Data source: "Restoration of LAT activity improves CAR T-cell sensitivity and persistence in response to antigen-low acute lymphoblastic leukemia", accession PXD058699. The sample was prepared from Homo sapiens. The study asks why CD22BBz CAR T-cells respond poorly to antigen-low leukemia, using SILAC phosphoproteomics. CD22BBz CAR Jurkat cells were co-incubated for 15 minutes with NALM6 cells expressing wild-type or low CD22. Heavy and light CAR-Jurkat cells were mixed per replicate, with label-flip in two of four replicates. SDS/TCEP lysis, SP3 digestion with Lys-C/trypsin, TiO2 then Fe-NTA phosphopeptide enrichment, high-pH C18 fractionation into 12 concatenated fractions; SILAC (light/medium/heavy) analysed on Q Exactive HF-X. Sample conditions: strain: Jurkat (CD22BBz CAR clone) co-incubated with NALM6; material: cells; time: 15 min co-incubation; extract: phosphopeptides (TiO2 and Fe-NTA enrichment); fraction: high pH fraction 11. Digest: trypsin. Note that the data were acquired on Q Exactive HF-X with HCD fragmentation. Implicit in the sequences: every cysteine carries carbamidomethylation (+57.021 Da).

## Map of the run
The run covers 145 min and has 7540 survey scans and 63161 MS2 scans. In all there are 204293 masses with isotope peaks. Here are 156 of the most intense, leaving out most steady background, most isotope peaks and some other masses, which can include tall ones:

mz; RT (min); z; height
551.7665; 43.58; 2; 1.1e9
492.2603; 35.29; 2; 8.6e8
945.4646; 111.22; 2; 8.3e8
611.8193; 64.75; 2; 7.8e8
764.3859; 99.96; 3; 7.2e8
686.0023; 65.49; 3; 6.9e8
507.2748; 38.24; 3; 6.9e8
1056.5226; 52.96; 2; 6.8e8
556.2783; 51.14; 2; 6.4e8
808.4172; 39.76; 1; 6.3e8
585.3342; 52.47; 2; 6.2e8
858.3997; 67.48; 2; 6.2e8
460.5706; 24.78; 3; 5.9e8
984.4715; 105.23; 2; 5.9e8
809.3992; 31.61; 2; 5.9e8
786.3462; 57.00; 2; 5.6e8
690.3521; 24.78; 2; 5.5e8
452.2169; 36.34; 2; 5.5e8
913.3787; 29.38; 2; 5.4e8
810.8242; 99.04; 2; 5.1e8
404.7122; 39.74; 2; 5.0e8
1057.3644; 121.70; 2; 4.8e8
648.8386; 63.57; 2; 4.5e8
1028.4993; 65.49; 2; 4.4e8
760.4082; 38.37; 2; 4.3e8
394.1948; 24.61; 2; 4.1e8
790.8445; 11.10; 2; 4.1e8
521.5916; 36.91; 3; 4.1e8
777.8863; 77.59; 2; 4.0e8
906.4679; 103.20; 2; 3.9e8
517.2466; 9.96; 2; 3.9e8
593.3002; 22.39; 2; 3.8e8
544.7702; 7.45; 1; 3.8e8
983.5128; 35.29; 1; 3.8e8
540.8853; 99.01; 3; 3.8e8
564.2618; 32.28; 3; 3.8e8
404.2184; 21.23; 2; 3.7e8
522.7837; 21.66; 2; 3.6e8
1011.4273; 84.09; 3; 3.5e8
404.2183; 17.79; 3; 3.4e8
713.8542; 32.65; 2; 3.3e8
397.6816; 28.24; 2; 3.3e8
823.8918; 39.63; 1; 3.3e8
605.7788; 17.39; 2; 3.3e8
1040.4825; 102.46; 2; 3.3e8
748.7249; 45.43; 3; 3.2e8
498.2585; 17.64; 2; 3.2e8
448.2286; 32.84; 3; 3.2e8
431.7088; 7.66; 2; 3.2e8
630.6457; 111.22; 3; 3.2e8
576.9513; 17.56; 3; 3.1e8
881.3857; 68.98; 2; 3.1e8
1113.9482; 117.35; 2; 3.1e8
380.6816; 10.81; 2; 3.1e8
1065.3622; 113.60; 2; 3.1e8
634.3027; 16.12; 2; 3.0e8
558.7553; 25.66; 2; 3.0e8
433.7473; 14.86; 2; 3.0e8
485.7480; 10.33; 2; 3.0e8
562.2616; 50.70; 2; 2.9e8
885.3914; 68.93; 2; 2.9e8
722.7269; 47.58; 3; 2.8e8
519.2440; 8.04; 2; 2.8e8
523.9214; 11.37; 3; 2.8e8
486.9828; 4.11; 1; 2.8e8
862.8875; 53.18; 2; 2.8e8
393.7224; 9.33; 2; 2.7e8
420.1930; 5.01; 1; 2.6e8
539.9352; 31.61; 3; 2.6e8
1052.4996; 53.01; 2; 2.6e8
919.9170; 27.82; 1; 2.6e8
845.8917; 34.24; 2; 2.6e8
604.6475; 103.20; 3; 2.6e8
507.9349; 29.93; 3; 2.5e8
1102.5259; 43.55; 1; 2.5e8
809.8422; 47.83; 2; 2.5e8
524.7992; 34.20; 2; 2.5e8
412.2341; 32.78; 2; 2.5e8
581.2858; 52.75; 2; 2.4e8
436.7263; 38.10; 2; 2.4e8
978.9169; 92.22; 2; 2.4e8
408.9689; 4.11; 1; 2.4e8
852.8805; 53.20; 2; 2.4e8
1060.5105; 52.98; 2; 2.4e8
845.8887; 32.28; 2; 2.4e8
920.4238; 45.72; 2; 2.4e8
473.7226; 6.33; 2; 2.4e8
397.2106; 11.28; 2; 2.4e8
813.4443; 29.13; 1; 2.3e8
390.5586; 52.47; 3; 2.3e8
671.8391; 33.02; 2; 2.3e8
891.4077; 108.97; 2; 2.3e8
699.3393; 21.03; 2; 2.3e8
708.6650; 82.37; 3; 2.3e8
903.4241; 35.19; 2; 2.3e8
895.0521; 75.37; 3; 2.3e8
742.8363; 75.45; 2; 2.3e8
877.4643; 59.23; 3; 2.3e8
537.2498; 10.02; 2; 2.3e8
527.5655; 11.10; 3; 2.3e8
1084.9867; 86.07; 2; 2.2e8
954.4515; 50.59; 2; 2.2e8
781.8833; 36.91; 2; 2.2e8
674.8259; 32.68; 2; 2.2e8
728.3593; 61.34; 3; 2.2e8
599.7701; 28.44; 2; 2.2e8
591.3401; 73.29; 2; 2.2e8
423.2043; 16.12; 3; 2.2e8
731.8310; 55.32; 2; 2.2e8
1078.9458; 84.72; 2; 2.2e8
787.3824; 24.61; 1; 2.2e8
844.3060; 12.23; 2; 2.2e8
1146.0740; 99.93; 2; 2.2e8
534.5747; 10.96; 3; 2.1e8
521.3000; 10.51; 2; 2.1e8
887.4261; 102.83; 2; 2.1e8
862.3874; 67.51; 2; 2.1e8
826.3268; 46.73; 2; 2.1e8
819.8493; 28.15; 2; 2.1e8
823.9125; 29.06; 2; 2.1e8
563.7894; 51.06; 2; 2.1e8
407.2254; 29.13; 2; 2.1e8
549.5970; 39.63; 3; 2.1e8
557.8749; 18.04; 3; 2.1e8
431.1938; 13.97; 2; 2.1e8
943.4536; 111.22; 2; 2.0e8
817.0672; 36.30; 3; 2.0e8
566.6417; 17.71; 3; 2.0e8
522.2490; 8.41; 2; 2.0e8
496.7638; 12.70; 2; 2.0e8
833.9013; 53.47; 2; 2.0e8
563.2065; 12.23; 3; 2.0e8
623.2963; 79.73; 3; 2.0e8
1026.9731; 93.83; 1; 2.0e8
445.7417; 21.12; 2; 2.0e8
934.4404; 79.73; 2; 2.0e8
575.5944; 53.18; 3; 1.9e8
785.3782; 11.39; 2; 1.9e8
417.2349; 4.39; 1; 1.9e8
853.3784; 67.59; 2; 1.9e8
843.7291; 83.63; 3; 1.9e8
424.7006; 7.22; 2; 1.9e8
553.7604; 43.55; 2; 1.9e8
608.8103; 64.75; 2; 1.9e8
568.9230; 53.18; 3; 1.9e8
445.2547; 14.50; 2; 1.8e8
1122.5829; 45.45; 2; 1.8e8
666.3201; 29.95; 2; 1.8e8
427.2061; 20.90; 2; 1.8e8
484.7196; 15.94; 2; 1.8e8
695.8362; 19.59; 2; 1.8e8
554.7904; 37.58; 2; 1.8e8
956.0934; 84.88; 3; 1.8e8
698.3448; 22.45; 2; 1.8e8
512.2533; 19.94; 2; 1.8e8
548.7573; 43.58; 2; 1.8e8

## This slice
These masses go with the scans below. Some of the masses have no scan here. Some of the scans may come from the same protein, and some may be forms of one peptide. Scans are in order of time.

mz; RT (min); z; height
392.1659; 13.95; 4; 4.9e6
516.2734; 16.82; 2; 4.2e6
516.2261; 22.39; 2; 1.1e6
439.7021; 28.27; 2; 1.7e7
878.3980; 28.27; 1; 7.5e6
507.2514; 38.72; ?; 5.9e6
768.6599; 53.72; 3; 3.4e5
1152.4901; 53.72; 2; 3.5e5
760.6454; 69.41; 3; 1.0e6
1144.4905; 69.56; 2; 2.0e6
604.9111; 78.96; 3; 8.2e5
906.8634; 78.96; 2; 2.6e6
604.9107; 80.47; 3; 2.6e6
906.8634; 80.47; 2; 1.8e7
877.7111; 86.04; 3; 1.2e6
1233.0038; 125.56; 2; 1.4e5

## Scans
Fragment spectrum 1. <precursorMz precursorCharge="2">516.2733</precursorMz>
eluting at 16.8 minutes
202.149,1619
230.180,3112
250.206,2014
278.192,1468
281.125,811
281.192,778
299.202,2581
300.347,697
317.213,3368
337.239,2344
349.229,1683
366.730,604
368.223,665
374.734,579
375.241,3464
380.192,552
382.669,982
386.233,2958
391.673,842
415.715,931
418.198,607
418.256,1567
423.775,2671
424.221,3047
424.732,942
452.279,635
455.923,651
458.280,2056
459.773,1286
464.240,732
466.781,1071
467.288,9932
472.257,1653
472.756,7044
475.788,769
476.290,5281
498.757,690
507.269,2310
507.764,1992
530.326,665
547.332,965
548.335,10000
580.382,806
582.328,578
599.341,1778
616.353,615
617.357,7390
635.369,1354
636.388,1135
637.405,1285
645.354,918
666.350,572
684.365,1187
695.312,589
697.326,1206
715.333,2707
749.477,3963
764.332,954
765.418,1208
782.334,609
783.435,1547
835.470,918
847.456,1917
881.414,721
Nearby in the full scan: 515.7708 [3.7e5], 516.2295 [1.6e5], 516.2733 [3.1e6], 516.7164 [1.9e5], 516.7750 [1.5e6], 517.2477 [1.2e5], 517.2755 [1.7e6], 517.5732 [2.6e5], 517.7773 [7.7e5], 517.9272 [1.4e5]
Labelled peaks:
  250.206 y2 +VK[Label:2H(4)]
  337.239 y3 +S
  548.335 y5 +PN
  715.333 y6 +S[Phospho]
  847.456 y7 +K[Label:2H(4)]
  472.756 y8(2+) +P
  317.213 b3 +SPK[Label:2H(4)]
  695.312 b6 +S[Phospho]PN
  782.334 b7 +S
  391.673 b7(2+)
  881.414 b8 +V
  530.326 y5-18
  617.357 y6-98
  697.326 y6-18
  749.477 y7-98
  375.241 y7-98(2+)
  415.715 y7-17(2+)
  423.775 y8-98(2+)
  464.240 y8-17(2+)
  299.202 b3-18
  386.233 b4-98
  684.365 b7-98
  764.332 b7-18
  382.669 b7-18(2+)
  783.435 b8-98
  467.288 prec-98(2+)
  507.269 prec-18(2+)
  507.764 prec-17(2+)
  230.180 int(PK[Label:2H(4)])
Possible identities:
#1 SPK[Label:2H(4)]S[Phospho]PNSVK[Label:2H(4)] (0.99)
From: Terminal uridylyltransferase 4 (TUT4, Q5TAX3)

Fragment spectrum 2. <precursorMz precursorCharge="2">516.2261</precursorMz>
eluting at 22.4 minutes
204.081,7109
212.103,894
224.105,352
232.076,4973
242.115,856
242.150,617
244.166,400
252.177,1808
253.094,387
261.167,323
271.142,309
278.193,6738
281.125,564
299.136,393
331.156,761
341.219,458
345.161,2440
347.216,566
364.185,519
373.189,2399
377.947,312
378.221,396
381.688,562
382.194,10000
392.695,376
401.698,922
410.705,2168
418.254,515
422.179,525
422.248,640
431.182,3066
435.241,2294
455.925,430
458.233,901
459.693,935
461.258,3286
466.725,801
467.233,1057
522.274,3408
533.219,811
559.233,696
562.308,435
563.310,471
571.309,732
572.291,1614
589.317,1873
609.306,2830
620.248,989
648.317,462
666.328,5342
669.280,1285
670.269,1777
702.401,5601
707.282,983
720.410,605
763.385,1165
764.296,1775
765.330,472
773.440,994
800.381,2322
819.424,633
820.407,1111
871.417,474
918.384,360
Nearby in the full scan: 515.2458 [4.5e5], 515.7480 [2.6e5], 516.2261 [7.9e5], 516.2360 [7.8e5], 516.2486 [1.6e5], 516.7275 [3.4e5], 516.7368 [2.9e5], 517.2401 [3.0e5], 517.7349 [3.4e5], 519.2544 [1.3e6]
Labelled peaks:
  278.193 y2 +PR[Label:13C(6)]
  559.233 y4 +NS[Phospho]
  800.381 y6 +LQ
  871.417 y7 +A
  232.076 b2 +CA
  345.161 b3 +L
  261.167 y2-17
  347.216 y3-98
  461.258 y4-98
  589.317 y5-98
  669.280 y5-18
  670.269 y5-17
  702.401 y6-98
  773.440 y7-98
  204.081 a2
  242.150 int(LQ)
Possible identities:
#1 CALQNS[Phospho]PR[Label:13C(6)] (0.99)
From: Terminal uridylyltransferase 4 (TUT4, Q5TAX3)

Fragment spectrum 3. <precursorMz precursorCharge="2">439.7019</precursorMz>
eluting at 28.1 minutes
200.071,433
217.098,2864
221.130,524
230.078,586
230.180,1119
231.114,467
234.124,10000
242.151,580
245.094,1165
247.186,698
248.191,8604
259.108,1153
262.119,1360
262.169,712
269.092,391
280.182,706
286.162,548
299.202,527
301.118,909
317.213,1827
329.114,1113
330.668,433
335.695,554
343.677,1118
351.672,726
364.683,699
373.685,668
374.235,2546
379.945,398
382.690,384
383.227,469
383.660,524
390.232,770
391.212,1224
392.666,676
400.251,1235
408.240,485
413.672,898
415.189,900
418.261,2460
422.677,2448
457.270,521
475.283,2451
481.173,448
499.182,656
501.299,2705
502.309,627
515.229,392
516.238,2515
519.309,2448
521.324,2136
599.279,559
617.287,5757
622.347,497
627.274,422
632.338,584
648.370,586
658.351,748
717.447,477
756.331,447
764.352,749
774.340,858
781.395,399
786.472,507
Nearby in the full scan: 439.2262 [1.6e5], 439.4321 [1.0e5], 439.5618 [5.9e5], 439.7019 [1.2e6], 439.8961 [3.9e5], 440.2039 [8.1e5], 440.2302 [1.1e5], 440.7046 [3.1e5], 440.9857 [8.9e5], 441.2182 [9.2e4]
Labelled peaks:
  248.191 y2 +PK[Label:2H(4)]
  415.189 y3 +S[Phospho]
  516.238 y4 +T
  617.287 y5 +T
  764.352 y6 +F
  262.119 b2 +NF
  230.180 y2-18
  317.213 y3-98
  418.261 y4-98
  519.309 y5-98
  599.279 y5-18
  245.094 b2-17
  234.124 a2
Possible identities:
#1 NFTTS[Phospho]PK[Label:2H(4)] (0.99)
From: Ubiquitin carboxyl-terminal hydrolase 4 (USP4, Q13107)

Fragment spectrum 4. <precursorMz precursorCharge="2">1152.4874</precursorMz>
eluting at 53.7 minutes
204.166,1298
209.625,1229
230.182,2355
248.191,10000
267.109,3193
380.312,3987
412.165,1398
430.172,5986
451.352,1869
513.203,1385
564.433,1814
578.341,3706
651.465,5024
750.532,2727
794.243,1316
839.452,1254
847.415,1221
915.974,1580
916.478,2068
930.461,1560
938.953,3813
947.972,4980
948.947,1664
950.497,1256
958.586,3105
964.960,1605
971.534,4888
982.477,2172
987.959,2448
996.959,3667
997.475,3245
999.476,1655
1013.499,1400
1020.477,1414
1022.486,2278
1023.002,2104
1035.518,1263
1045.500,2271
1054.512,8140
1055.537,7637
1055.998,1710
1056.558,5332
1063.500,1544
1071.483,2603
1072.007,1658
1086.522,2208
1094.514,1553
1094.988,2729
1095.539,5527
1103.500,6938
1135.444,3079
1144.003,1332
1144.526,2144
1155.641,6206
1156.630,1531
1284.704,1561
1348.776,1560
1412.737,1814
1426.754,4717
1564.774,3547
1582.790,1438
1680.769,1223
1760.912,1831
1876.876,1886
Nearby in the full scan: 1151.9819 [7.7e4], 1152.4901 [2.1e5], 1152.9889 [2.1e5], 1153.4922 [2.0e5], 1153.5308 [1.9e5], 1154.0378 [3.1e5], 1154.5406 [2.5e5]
Labelled peaks:
  248.191 y2 +PK[Label:2H(4)]
  380.312 y3 +K[Label:2H(4)]
  451.352 y4 +A
  564.433 y5 +L
  651.465 y6 +S
  750.532 y7 +V
  1155.641 y10 +EM[Oxidation]E
  578.341 y10(2+)
  1284.704 y11 +E
  1412.737 y13 +GA
  847.415 y15(2+) +NS[Phospho]
  996.959 y18(2+) +PSD
  230.182 y2-18
  947.972 y18-98(2+)
  964.960 y18-64(2+)
  987.959 y18-18(2+)
  513.203 b6-98
  794.243 b8-98
  1103.500 prec-98(2+)
Possible identities:
#1 SGS[Phospho]PSDNS[Phospho]GAEEM[Oxidation]EVSLAK[Label:2H(4)]PK[Label:2H(4)] (0.70)
#2 S[Phospho]GSPSDNS[Phospho]GAEEM[Oxidation]EVSLAK[Label:2H(4)]PK[Label:2H(4)] (0.20)
The peaks do not settle the modification site.
From: RAC-alpha serine/threonine-protein kinase (AKT1, P31749)

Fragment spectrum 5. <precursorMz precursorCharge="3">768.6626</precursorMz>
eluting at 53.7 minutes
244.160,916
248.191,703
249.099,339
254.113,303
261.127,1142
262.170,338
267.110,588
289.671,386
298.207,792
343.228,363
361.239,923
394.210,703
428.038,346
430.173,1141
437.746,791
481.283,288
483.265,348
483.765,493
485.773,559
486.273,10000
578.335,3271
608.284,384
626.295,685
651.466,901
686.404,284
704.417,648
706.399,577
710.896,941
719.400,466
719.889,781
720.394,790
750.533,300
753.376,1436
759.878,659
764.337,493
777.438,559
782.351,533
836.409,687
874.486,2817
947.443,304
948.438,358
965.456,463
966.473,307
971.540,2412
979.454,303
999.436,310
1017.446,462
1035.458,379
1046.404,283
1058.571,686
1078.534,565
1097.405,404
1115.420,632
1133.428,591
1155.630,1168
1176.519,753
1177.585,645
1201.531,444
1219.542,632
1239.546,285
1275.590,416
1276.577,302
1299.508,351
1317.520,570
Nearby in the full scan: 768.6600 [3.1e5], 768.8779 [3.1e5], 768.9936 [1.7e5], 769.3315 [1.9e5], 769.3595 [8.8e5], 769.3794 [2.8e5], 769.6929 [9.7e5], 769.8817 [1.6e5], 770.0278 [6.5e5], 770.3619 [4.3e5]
Labelled peaks:
  248.191 y2 +PK[Label:2H(4)]
  651.466 y6
  750.533 y7 +V
  578.335 y10(2+) +EM[Oxidation]E
  948.438 y17(2+)
Possible identities:
#1 SGS[Phospho]PSDNS[Phospho]GAEEM[Oxidation]EVSLAK[Label:2H(4)]PK[Label:2H(4)] (0.20)
#2 SGS[Phospho]PS[Phospho]DNSGAEEM[Oxidation]EVSLAK[Label:2H(4)]PK[Label:2H(4)] (0.20)
#3 S[Phospho]GSPSDNS[Phospho]GAEEM[Oxidation]EVSLAK[Label:2H(4)]PK[Label:2H(4)] (0.10)
#4 S[Phospho]GSPS[Phospho]DNSGAEEM[Oxidation]EVSLAK[Label:2H(4)]PK[Label:2H(4)] (0.10)
#5 none of these (0.40)
The peaks do not settle the modification site.
From: RAC-alpha serine/threonine-protein kinase (AKT1, P31749), if the peptide is right

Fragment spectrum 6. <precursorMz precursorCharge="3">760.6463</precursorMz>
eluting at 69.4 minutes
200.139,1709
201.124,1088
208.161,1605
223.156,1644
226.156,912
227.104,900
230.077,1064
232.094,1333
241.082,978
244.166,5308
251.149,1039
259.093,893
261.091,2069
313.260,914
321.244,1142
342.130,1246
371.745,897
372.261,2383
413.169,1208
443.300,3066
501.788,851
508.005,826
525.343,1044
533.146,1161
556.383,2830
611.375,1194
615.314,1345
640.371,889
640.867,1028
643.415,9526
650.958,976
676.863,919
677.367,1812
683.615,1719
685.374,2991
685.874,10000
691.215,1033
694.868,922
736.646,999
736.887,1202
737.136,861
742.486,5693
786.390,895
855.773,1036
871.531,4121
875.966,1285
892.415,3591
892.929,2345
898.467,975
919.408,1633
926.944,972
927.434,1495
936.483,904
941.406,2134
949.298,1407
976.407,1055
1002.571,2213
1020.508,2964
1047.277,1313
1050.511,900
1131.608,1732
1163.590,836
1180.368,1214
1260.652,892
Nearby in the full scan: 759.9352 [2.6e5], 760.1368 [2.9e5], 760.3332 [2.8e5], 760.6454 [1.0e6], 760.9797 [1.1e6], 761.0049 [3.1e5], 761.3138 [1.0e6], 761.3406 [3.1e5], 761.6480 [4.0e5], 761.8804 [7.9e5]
Labelled peaks:
  244.166 y2 +PK
  372.261 y3 +K
  443.300 y4 +A
  556.383 y5 +L
  643.415 y6 +S
  742.486 y7 +V
  371.745 y7(2+)
  871.531 y8 +E
  1002.571 y9 +M
  501.788 y9(2+)
  1131.608 y10 +E
  1260.652 y11 +E
  694.868 y13(2+) +GA
  683.615 y18(3+)
  232.094 b3 +SGS
  226.156 y2-18
  786.390 y15-98(2+)
Possible identities:
#1 SGSPS[Phospho]DNS[Phospho]GAEEMEVSLAKPK (0.75)
#2 SGS[Phospho]PSDNS[Phospho]GAEEMEVSLAKPK (0.15)
The peaks do not settle the modification site.
From: RAC-alpha serine/threonine-protein kinase (AKT1, P31749)

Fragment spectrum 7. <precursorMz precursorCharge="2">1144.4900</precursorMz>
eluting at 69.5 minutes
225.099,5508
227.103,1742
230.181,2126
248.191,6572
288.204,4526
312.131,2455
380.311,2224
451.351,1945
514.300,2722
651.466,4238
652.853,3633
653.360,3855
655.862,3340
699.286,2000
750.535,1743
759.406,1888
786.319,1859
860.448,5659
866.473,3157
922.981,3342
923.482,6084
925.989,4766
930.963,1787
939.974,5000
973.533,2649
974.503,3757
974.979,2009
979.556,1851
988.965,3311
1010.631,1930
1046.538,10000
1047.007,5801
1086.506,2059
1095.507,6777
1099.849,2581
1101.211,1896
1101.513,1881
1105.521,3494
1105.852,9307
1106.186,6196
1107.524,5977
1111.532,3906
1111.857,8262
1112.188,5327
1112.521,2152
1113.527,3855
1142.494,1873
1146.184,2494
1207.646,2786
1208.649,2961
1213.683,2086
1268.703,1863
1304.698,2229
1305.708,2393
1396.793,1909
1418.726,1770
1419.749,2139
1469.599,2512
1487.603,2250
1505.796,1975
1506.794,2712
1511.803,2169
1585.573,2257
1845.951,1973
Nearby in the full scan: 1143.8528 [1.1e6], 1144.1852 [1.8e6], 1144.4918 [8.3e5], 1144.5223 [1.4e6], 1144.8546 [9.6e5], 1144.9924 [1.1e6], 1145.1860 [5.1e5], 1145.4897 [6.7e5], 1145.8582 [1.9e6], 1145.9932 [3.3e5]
Labelled peaks:
  248.191 y2 +PK[Label:2H(4)]
  380.311 y3 +K[Label:2H(4)]
  451.351 y4 +A
  651.466 y6 +SL
  750.535 y7 +V
  1268.703 y11
  988.965 y18(2+)
  230.181 y2-18
  939.974 y18-98(2+)
  1095.507 prec-98(2+)
Possible identities:
#1 S[Phospho]GSPS[Phospho]DNSGAEEMEVSLAK[Label:2H(4)]PK[Label:2H(4)] (0.40)
#2 SGS[Phospho]PS[Phospho]DNSGAEEMEVSLAK[Label:2H(4)]PK[Label:2H(4)] (0.20)
#3 S[Phospho]GSPSDNS[Phospho]GAEEMEVSLAK[Label:2H(4)]PK[Label:2H(4)] (0.15)
#4 SGS[Phospho]PSDNS[Phospho]GAEEMEVSLAK[Label:2H(4)]PK[Label:2H(4)] (0.10)
The peaks do not settle the modification site.
From: RAC-alpha serine/threonine-protein kinase (AKT1, P31749)

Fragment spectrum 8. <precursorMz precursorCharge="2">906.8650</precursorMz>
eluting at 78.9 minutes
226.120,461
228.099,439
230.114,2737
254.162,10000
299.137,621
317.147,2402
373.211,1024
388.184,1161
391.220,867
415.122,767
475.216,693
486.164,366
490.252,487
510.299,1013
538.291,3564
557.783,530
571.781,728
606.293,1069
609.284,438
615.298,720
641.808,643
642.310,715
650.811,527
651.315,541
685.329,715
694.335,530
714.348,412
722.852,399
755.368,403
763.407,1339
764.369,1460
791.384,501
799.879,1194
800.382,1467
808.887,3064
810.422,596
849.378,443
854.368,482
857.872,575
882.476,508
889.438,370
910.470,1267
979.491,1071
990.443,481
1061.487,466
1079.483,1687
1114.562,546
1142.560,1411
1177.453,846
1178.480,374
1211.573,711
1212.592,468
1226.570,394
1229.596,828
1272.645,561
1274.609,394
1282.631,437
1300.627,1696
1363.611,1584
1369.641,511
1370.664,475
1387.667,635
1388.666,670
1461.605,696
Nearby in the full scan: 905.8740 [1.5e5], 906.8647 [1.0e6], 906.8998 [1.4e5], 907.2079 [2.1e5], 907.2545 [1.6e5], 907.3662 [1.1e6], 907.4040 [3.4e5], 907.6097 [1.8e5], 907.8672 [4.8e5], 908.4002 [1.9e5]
Labelled peaks:
  415.122 y4
  486.164 y5 +A
  254.162 b2 +RP
  391.220 b3 +H
  538.291 b4 +F
  763.407 b6 +PQ
  910.470 b7 +F
  230.114 y3-98
  317.147 y4-98
  388.184 y5-98
  475.216 y6-98
  1177.453 y11-98
  1461.605 y13-98
  373.211 b3-18
  979.491 b8-98
  490.252 b8-98(2+)
  1142.560 b9-98
  571.781 b9-98(2+)
  1229.596 b10-98
  615.298 b10-98(2+)
  1300.627 b11-98
  650.811 b11-98(2+)
  1387.667 b12-98
  694.335 b12-98(2+)
  722.852 b13-98(2+)
  510.299 a4
  882.476 a7
  857.872 prec-98(2+)
  226.120 int(PQ)
  651.315 b11-98(2+) isotope
  1388.666 b12-98 isotope
Possible identities:
#1 RPHFPQFS[Phospho]YSASGT[Phospho]A (0.98)
From: RAC-alpha serine/threonine-protein kinase (AKT1, P31749)

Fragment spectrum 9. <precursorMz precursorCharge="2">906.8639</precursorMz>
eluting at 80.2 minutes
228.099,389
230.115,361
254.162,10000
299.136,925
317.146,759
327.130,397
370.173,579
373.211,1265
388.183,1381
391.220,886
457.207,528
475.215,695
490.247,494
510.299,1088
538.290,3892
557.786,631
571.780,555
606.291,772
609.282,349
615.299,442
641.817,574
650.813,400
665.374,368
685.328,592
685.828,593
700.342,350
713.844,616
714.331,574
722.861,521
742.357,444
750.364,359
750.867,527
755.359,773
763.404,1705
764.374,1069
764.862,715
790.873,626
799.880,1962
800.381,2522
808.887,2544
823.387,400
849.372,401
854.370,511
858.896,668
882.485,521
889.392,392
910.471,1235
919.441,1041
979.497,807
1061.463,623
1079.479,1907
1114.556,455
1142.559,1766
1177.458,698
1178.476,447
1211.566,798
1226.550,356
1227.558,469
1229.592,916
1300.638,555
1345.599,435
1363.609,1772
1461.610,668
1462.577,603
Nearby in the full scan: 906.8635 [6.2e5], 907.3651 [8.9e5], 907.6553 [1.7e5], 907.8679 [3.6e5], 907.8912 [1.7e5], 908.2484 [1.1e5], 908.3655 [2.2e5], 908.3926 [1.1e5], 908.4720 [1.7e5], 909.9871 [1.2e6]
Same precursor as scan 8. A modification may sit on another residue here, which would move the fragments between the two sites. Shared peaks include scan 8's b2, b3, b4, b6 and b7.
Labelled peaks:
  254.162 b2 +RP
  391.220 b3 +H
  538.290 b4 +F
  763.404 b6 +PQ
  910.471 b7 +F
  230.115 y3-18
  317.146 y4-98
  388.183 y5-98
  475.215 y6-98
  1177.458 y11-98
  373.211 b3-18
  979.497 b8-98
  490.247 b8-98(2+)
  1142.559 b9-98
  571.780 b9-98(2+)
  1229.592 b10-98
  615.299 b10-98(2+)
  650.813 b11-98(2+)
  510.299 a4
Possible identities:
#1 RPHFPQFS[Phospho]YSAS[Phospho]GTA (0.65)
#2 RPHFPQFS[Phospho]YSASGT[Phospho]A (0.30)
The peaks do not settle the modification site.
From: RAC-alpha serine/threonine-protein kinase (AKT1, P31749)

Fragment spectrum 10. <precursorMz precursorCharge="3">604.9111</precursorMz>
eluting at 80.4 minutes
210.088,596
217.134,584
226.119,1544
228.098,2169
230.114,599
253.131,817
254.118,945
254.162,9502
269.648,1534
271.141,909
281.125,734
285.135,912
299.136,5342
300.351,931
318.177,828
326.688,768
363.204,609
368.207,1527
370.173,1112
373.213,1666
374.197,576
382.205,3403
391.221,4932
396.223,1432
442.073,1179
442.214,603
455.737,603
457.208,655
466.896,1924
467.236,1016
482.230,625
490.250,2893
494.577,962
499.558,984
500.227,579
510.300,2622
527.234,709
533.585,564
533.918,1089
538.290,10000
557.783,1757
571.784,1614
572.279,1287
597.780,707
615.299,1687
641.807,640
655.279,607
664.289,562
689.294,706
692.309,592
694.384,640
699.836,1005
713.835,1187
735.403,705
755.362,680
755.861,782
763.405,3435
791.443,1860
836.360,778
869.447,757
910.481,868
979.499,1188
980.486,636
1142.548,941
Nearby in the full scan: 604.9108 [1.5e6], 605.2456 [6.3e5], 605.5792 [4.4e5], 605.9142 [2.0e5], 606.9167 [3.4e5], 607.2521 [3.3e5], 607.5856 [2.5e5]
Same neutral mass as scan 8, in a different charge state, but 2 min later. A modification may sit on another residue here, which would move the fragments between the two sites. Recurring here: that scan's b2, b3, b4, b6 and b7.
Labelled peaks:
  254.162 b2 +RP
  391.221 b3 +H
  538.290 b4 +F
  269.648 b4(2+)
  318.177 b5(2+) +P
  763.405 b6 +Q
  382.205 b6(2+)
  910.481 b7 +F
  455.737 b7(2+)
  664.289 b10(2+) +S[Phospho]YS
  230.114 y3-18
  373.213 b3-18
  374.197 b3-17
  979.499 b8-98
  490.250 b8-98(2+)
  1142.548 b9-98
  571.784 b9-98(2+)
  615.299 b10-98(2+)
  655.279 b10-18(2+)
  735.403 a6
  226.119 int(PQ)
  285.135 int(HF)
Possible identities:
#1 RPHFPQFS[Phospho]YSAS[Phospho]GTA (0.60)
#2 RPHFPQFS[Phospho]YSASGT[Phospho]A (0.35)
The peaks do not settle the modification site.
From: RAC-alpha serine/threonine-protein kinase (AKT1, P31749)

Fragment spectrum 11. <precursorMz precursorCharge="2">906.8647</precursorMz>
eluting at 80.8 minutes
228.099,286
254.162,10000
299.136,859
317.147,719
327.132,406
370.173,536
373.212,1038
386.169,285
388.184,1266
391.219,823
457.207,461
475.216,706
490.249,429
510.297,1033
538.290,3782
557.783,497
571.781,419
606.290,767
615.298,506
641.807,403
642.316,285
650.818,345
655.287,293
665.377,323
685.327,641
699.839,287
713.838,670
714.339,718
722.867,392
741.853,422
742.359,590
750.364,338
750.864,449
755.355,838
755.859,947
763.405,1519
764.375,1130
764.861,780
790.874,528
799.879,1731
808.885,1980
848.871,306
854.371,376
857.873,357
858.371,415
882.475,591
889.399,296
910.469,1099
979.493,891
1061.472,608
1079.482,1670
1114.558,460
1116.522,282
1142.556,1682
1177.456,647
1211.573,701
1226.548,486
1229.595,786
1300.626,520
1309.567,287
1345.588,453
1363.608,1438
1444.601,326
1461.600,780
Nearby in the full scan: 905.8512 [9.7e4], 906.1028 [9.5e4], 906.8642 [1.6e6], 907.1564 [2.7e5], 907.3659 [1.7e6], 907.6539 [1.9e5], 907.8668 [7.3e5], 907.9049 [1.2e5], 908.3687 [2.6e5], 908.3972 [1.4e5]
The same precursor as scan 8, but 2 min later. A modification may sit on another residue here, which would move the fragments between the two sites. Shared peaks include scan 8's b2, b3, b4, b6 and b7.
Labelled peaks:
  254.162 b2 +RP
  391.219 b3 +H
  538.290 b4 +F
  763.405 b6 +PQ
  910.469 b7 +F
  317.147 y4-98
  388.184 y5-98
  475.216 y6-98
  1177.456 y11-98
  373.212 b3-18
  979.493 b8-98
  490.249 b8-98(2+)
  1142.556 b9-98
  571.781 b9-98(2+)
  1229.595 b10-98
  615.298 b10-98(2+)
  655.287 b10-18(2+)
  1300.626 b11-98
  650.818 b11-98(2+)
  510.297 a4
  882.475 a7
  857.873 prec-98(2+)
  858.371 prec-98(2+) isotope
Possible identities:
#1 RPHFPQFS[Phospho]YSAS[Phospho]GTA (0.65)
#2 RPHFPQFS[Phospho]YSASGT[Phospho]A (0.30)
The peaks do not settle the modification site.
From: RAC-alpha serine/threonine-protein kinase (AKT1, P31749)

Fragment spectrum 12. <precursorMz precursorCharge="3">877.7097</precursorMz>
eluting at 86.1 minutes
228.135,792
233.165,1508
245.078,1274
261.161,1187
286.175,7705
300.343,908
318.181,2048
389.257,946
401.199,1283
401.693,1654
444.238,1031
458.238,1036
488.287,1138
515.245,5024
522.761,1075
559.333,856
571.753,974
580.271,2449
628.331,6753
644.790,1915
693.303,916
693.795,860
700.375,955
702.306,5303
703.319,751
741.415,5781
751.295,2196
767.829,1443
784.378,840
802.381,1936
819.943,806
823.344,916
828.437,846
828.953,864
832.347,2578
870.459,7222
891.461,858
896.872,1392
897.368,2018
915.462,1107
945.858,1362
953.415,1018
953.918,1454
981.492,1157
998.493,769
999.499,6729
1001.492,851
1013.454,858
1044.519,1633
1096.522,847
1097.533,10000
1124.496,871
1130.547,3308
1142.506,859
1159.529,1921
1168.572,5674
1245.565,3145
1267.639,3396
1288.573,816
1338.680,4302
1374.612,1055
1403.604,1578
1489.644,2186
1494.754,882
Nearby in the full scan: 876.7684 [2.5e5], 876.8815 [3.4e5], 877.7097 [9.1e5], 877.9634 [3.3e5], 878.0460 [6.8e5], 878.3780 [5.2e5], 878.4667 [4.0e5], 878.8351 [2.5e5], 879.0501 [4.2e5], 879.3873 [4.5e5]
Labelled peaks: nothing assigned
Possible identities: no reliable match

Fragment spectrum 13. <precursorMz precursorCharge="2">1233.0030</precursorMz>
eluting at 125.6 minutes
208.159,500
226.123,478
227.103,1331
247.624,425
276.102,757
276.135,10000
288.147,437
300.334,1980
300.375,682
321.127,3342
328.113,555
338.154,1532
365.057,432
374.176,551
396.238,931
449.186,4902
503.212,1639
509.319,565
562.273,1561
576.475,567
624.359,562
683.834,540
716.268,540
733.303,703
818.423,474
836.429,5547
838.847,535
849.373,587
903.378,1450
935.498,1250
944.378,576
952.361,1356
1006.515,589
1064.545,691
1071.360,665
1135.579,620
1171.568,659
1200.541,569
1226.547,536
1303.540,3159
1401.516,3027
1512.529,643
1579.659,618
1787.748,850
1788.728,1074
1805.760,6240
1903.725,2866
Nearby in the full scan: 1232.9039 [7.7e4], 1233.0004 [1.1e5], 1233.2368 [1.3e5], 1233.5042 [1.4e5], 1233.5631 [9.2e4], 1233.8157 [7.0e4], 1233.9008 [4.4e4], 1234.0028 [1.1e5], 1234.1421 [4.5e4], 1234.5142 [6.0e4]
Labelled peaks:
  716.268 y6
  1401.516 y12
  1903.725 y16
  952.361 y16(2+)
  321.127 b2 +[Acetyl]-MF
  449.186 b3 +Q
  562.273 b4 +I
  733.303 y7-98
  1071.360 y9-17
  1303.540 y12-98
  1579.659 y14-98
  1805.760 y16-98
  903.378 y16-98(2+)
  227.103 int(PE)
  276.135 int(FQ)
  503.212 int(PEFE)
Possible identities:
#1 [Acetyl]-MFQIPEFEPSEQEDS[Phospho]SSAER (0.35)
#2 [Acetyl]-MFQIPEFEPSEQEDSSS[Phospho]AER (0.30)
#3 [Acetyl]-MFQIPEFEPSEQEDSS[Phospho]SAER (0.25)
The peaks do not settle the modification site.
From: Bcl2-associated agonist of cell death (BAD, Q92934)

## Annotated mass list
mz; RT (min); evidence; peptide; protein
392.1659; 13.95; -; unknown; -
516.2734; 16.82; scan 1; SPK[Label:2H(4)]S[Phospho]PNSVK[Label:2H(4)]; TUT4
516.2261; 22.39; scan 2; CALQNS[Phospho]PR[Label:13C(6)]; TUT4
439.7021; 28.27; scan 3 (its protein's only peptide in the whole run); NFTTS[Phospho]PK[Label:2H(4)]; USP4 (rests on one peptide)
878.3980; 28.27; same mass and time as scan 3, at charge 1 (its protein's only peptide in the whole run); NFTTS[Phospho]PK[Label:2H(4)]; USP4 (rests on one peptide)
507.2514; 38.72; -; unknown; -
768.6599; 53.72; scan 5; SGS[Phospho]PSDNS[Phospho]GAEEM[Oxidation]EVSLAK[Label:2H(4)]PK[Label:2H(4)] (only a guess); AKT1, if the peptide is right
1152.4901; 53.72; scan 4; SGS[Phospho]PSDNS[Phospho]GAEEM[Oxidation]EVSLAK[Label:2H(4)]PK[Label:2H(4)] (site uncertain); AKT1
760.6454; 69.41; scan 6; SGSPS[Phospho]DNS[Phospho]GAEEMEVSLAKPK (site uncertain); AKT1
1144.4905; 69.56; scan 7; S[Phospho]GSPS[Phospho]DNSGAEEMEVSLAK[Label:2H(4)]PK[Label:2H(4)] (site uncertain); AKT1
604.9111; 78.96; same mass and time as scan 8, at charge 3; RPHFPQFS[Phospho]YSASGT[Phospho]A; AKT1
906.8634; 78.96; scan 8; RPHFPQFS[Phospho]YSASGT[Phospho]A; AKT1
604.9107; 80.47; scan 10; RPHFPQFS[Phospho]YSAS[Phospho]GTA (site uncertain); AKT1
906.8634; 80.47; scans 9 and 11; RPHFPQFS[Phospho]YSAS[Phospho]GTA (site uncertain); AKT1
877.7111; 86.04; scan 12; unknown; -
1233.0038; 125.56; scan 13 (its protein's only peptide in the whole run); [Acetyl]-MFQIPEFEPSEQEDS[Phospho]SSAER (site uncertain); BAD (rests on one peptide)

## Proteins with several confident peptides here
- Scans 1 and 2: 2 peptides of Terminal uridylyltransferase 4 (TUT4, Q5TAX3). These scans cover residues 131-139 and 204-211 of its 1644 residues.
- Scans 4, 6, 7, 8, 9, 10 and 11: 2 peptides of RAC-alpha serine/threonine-protein kinase (AKT1, P31749). These scans cover residues 122-142 and 466-480 of its 480 residues. Scan 5 may belong here too.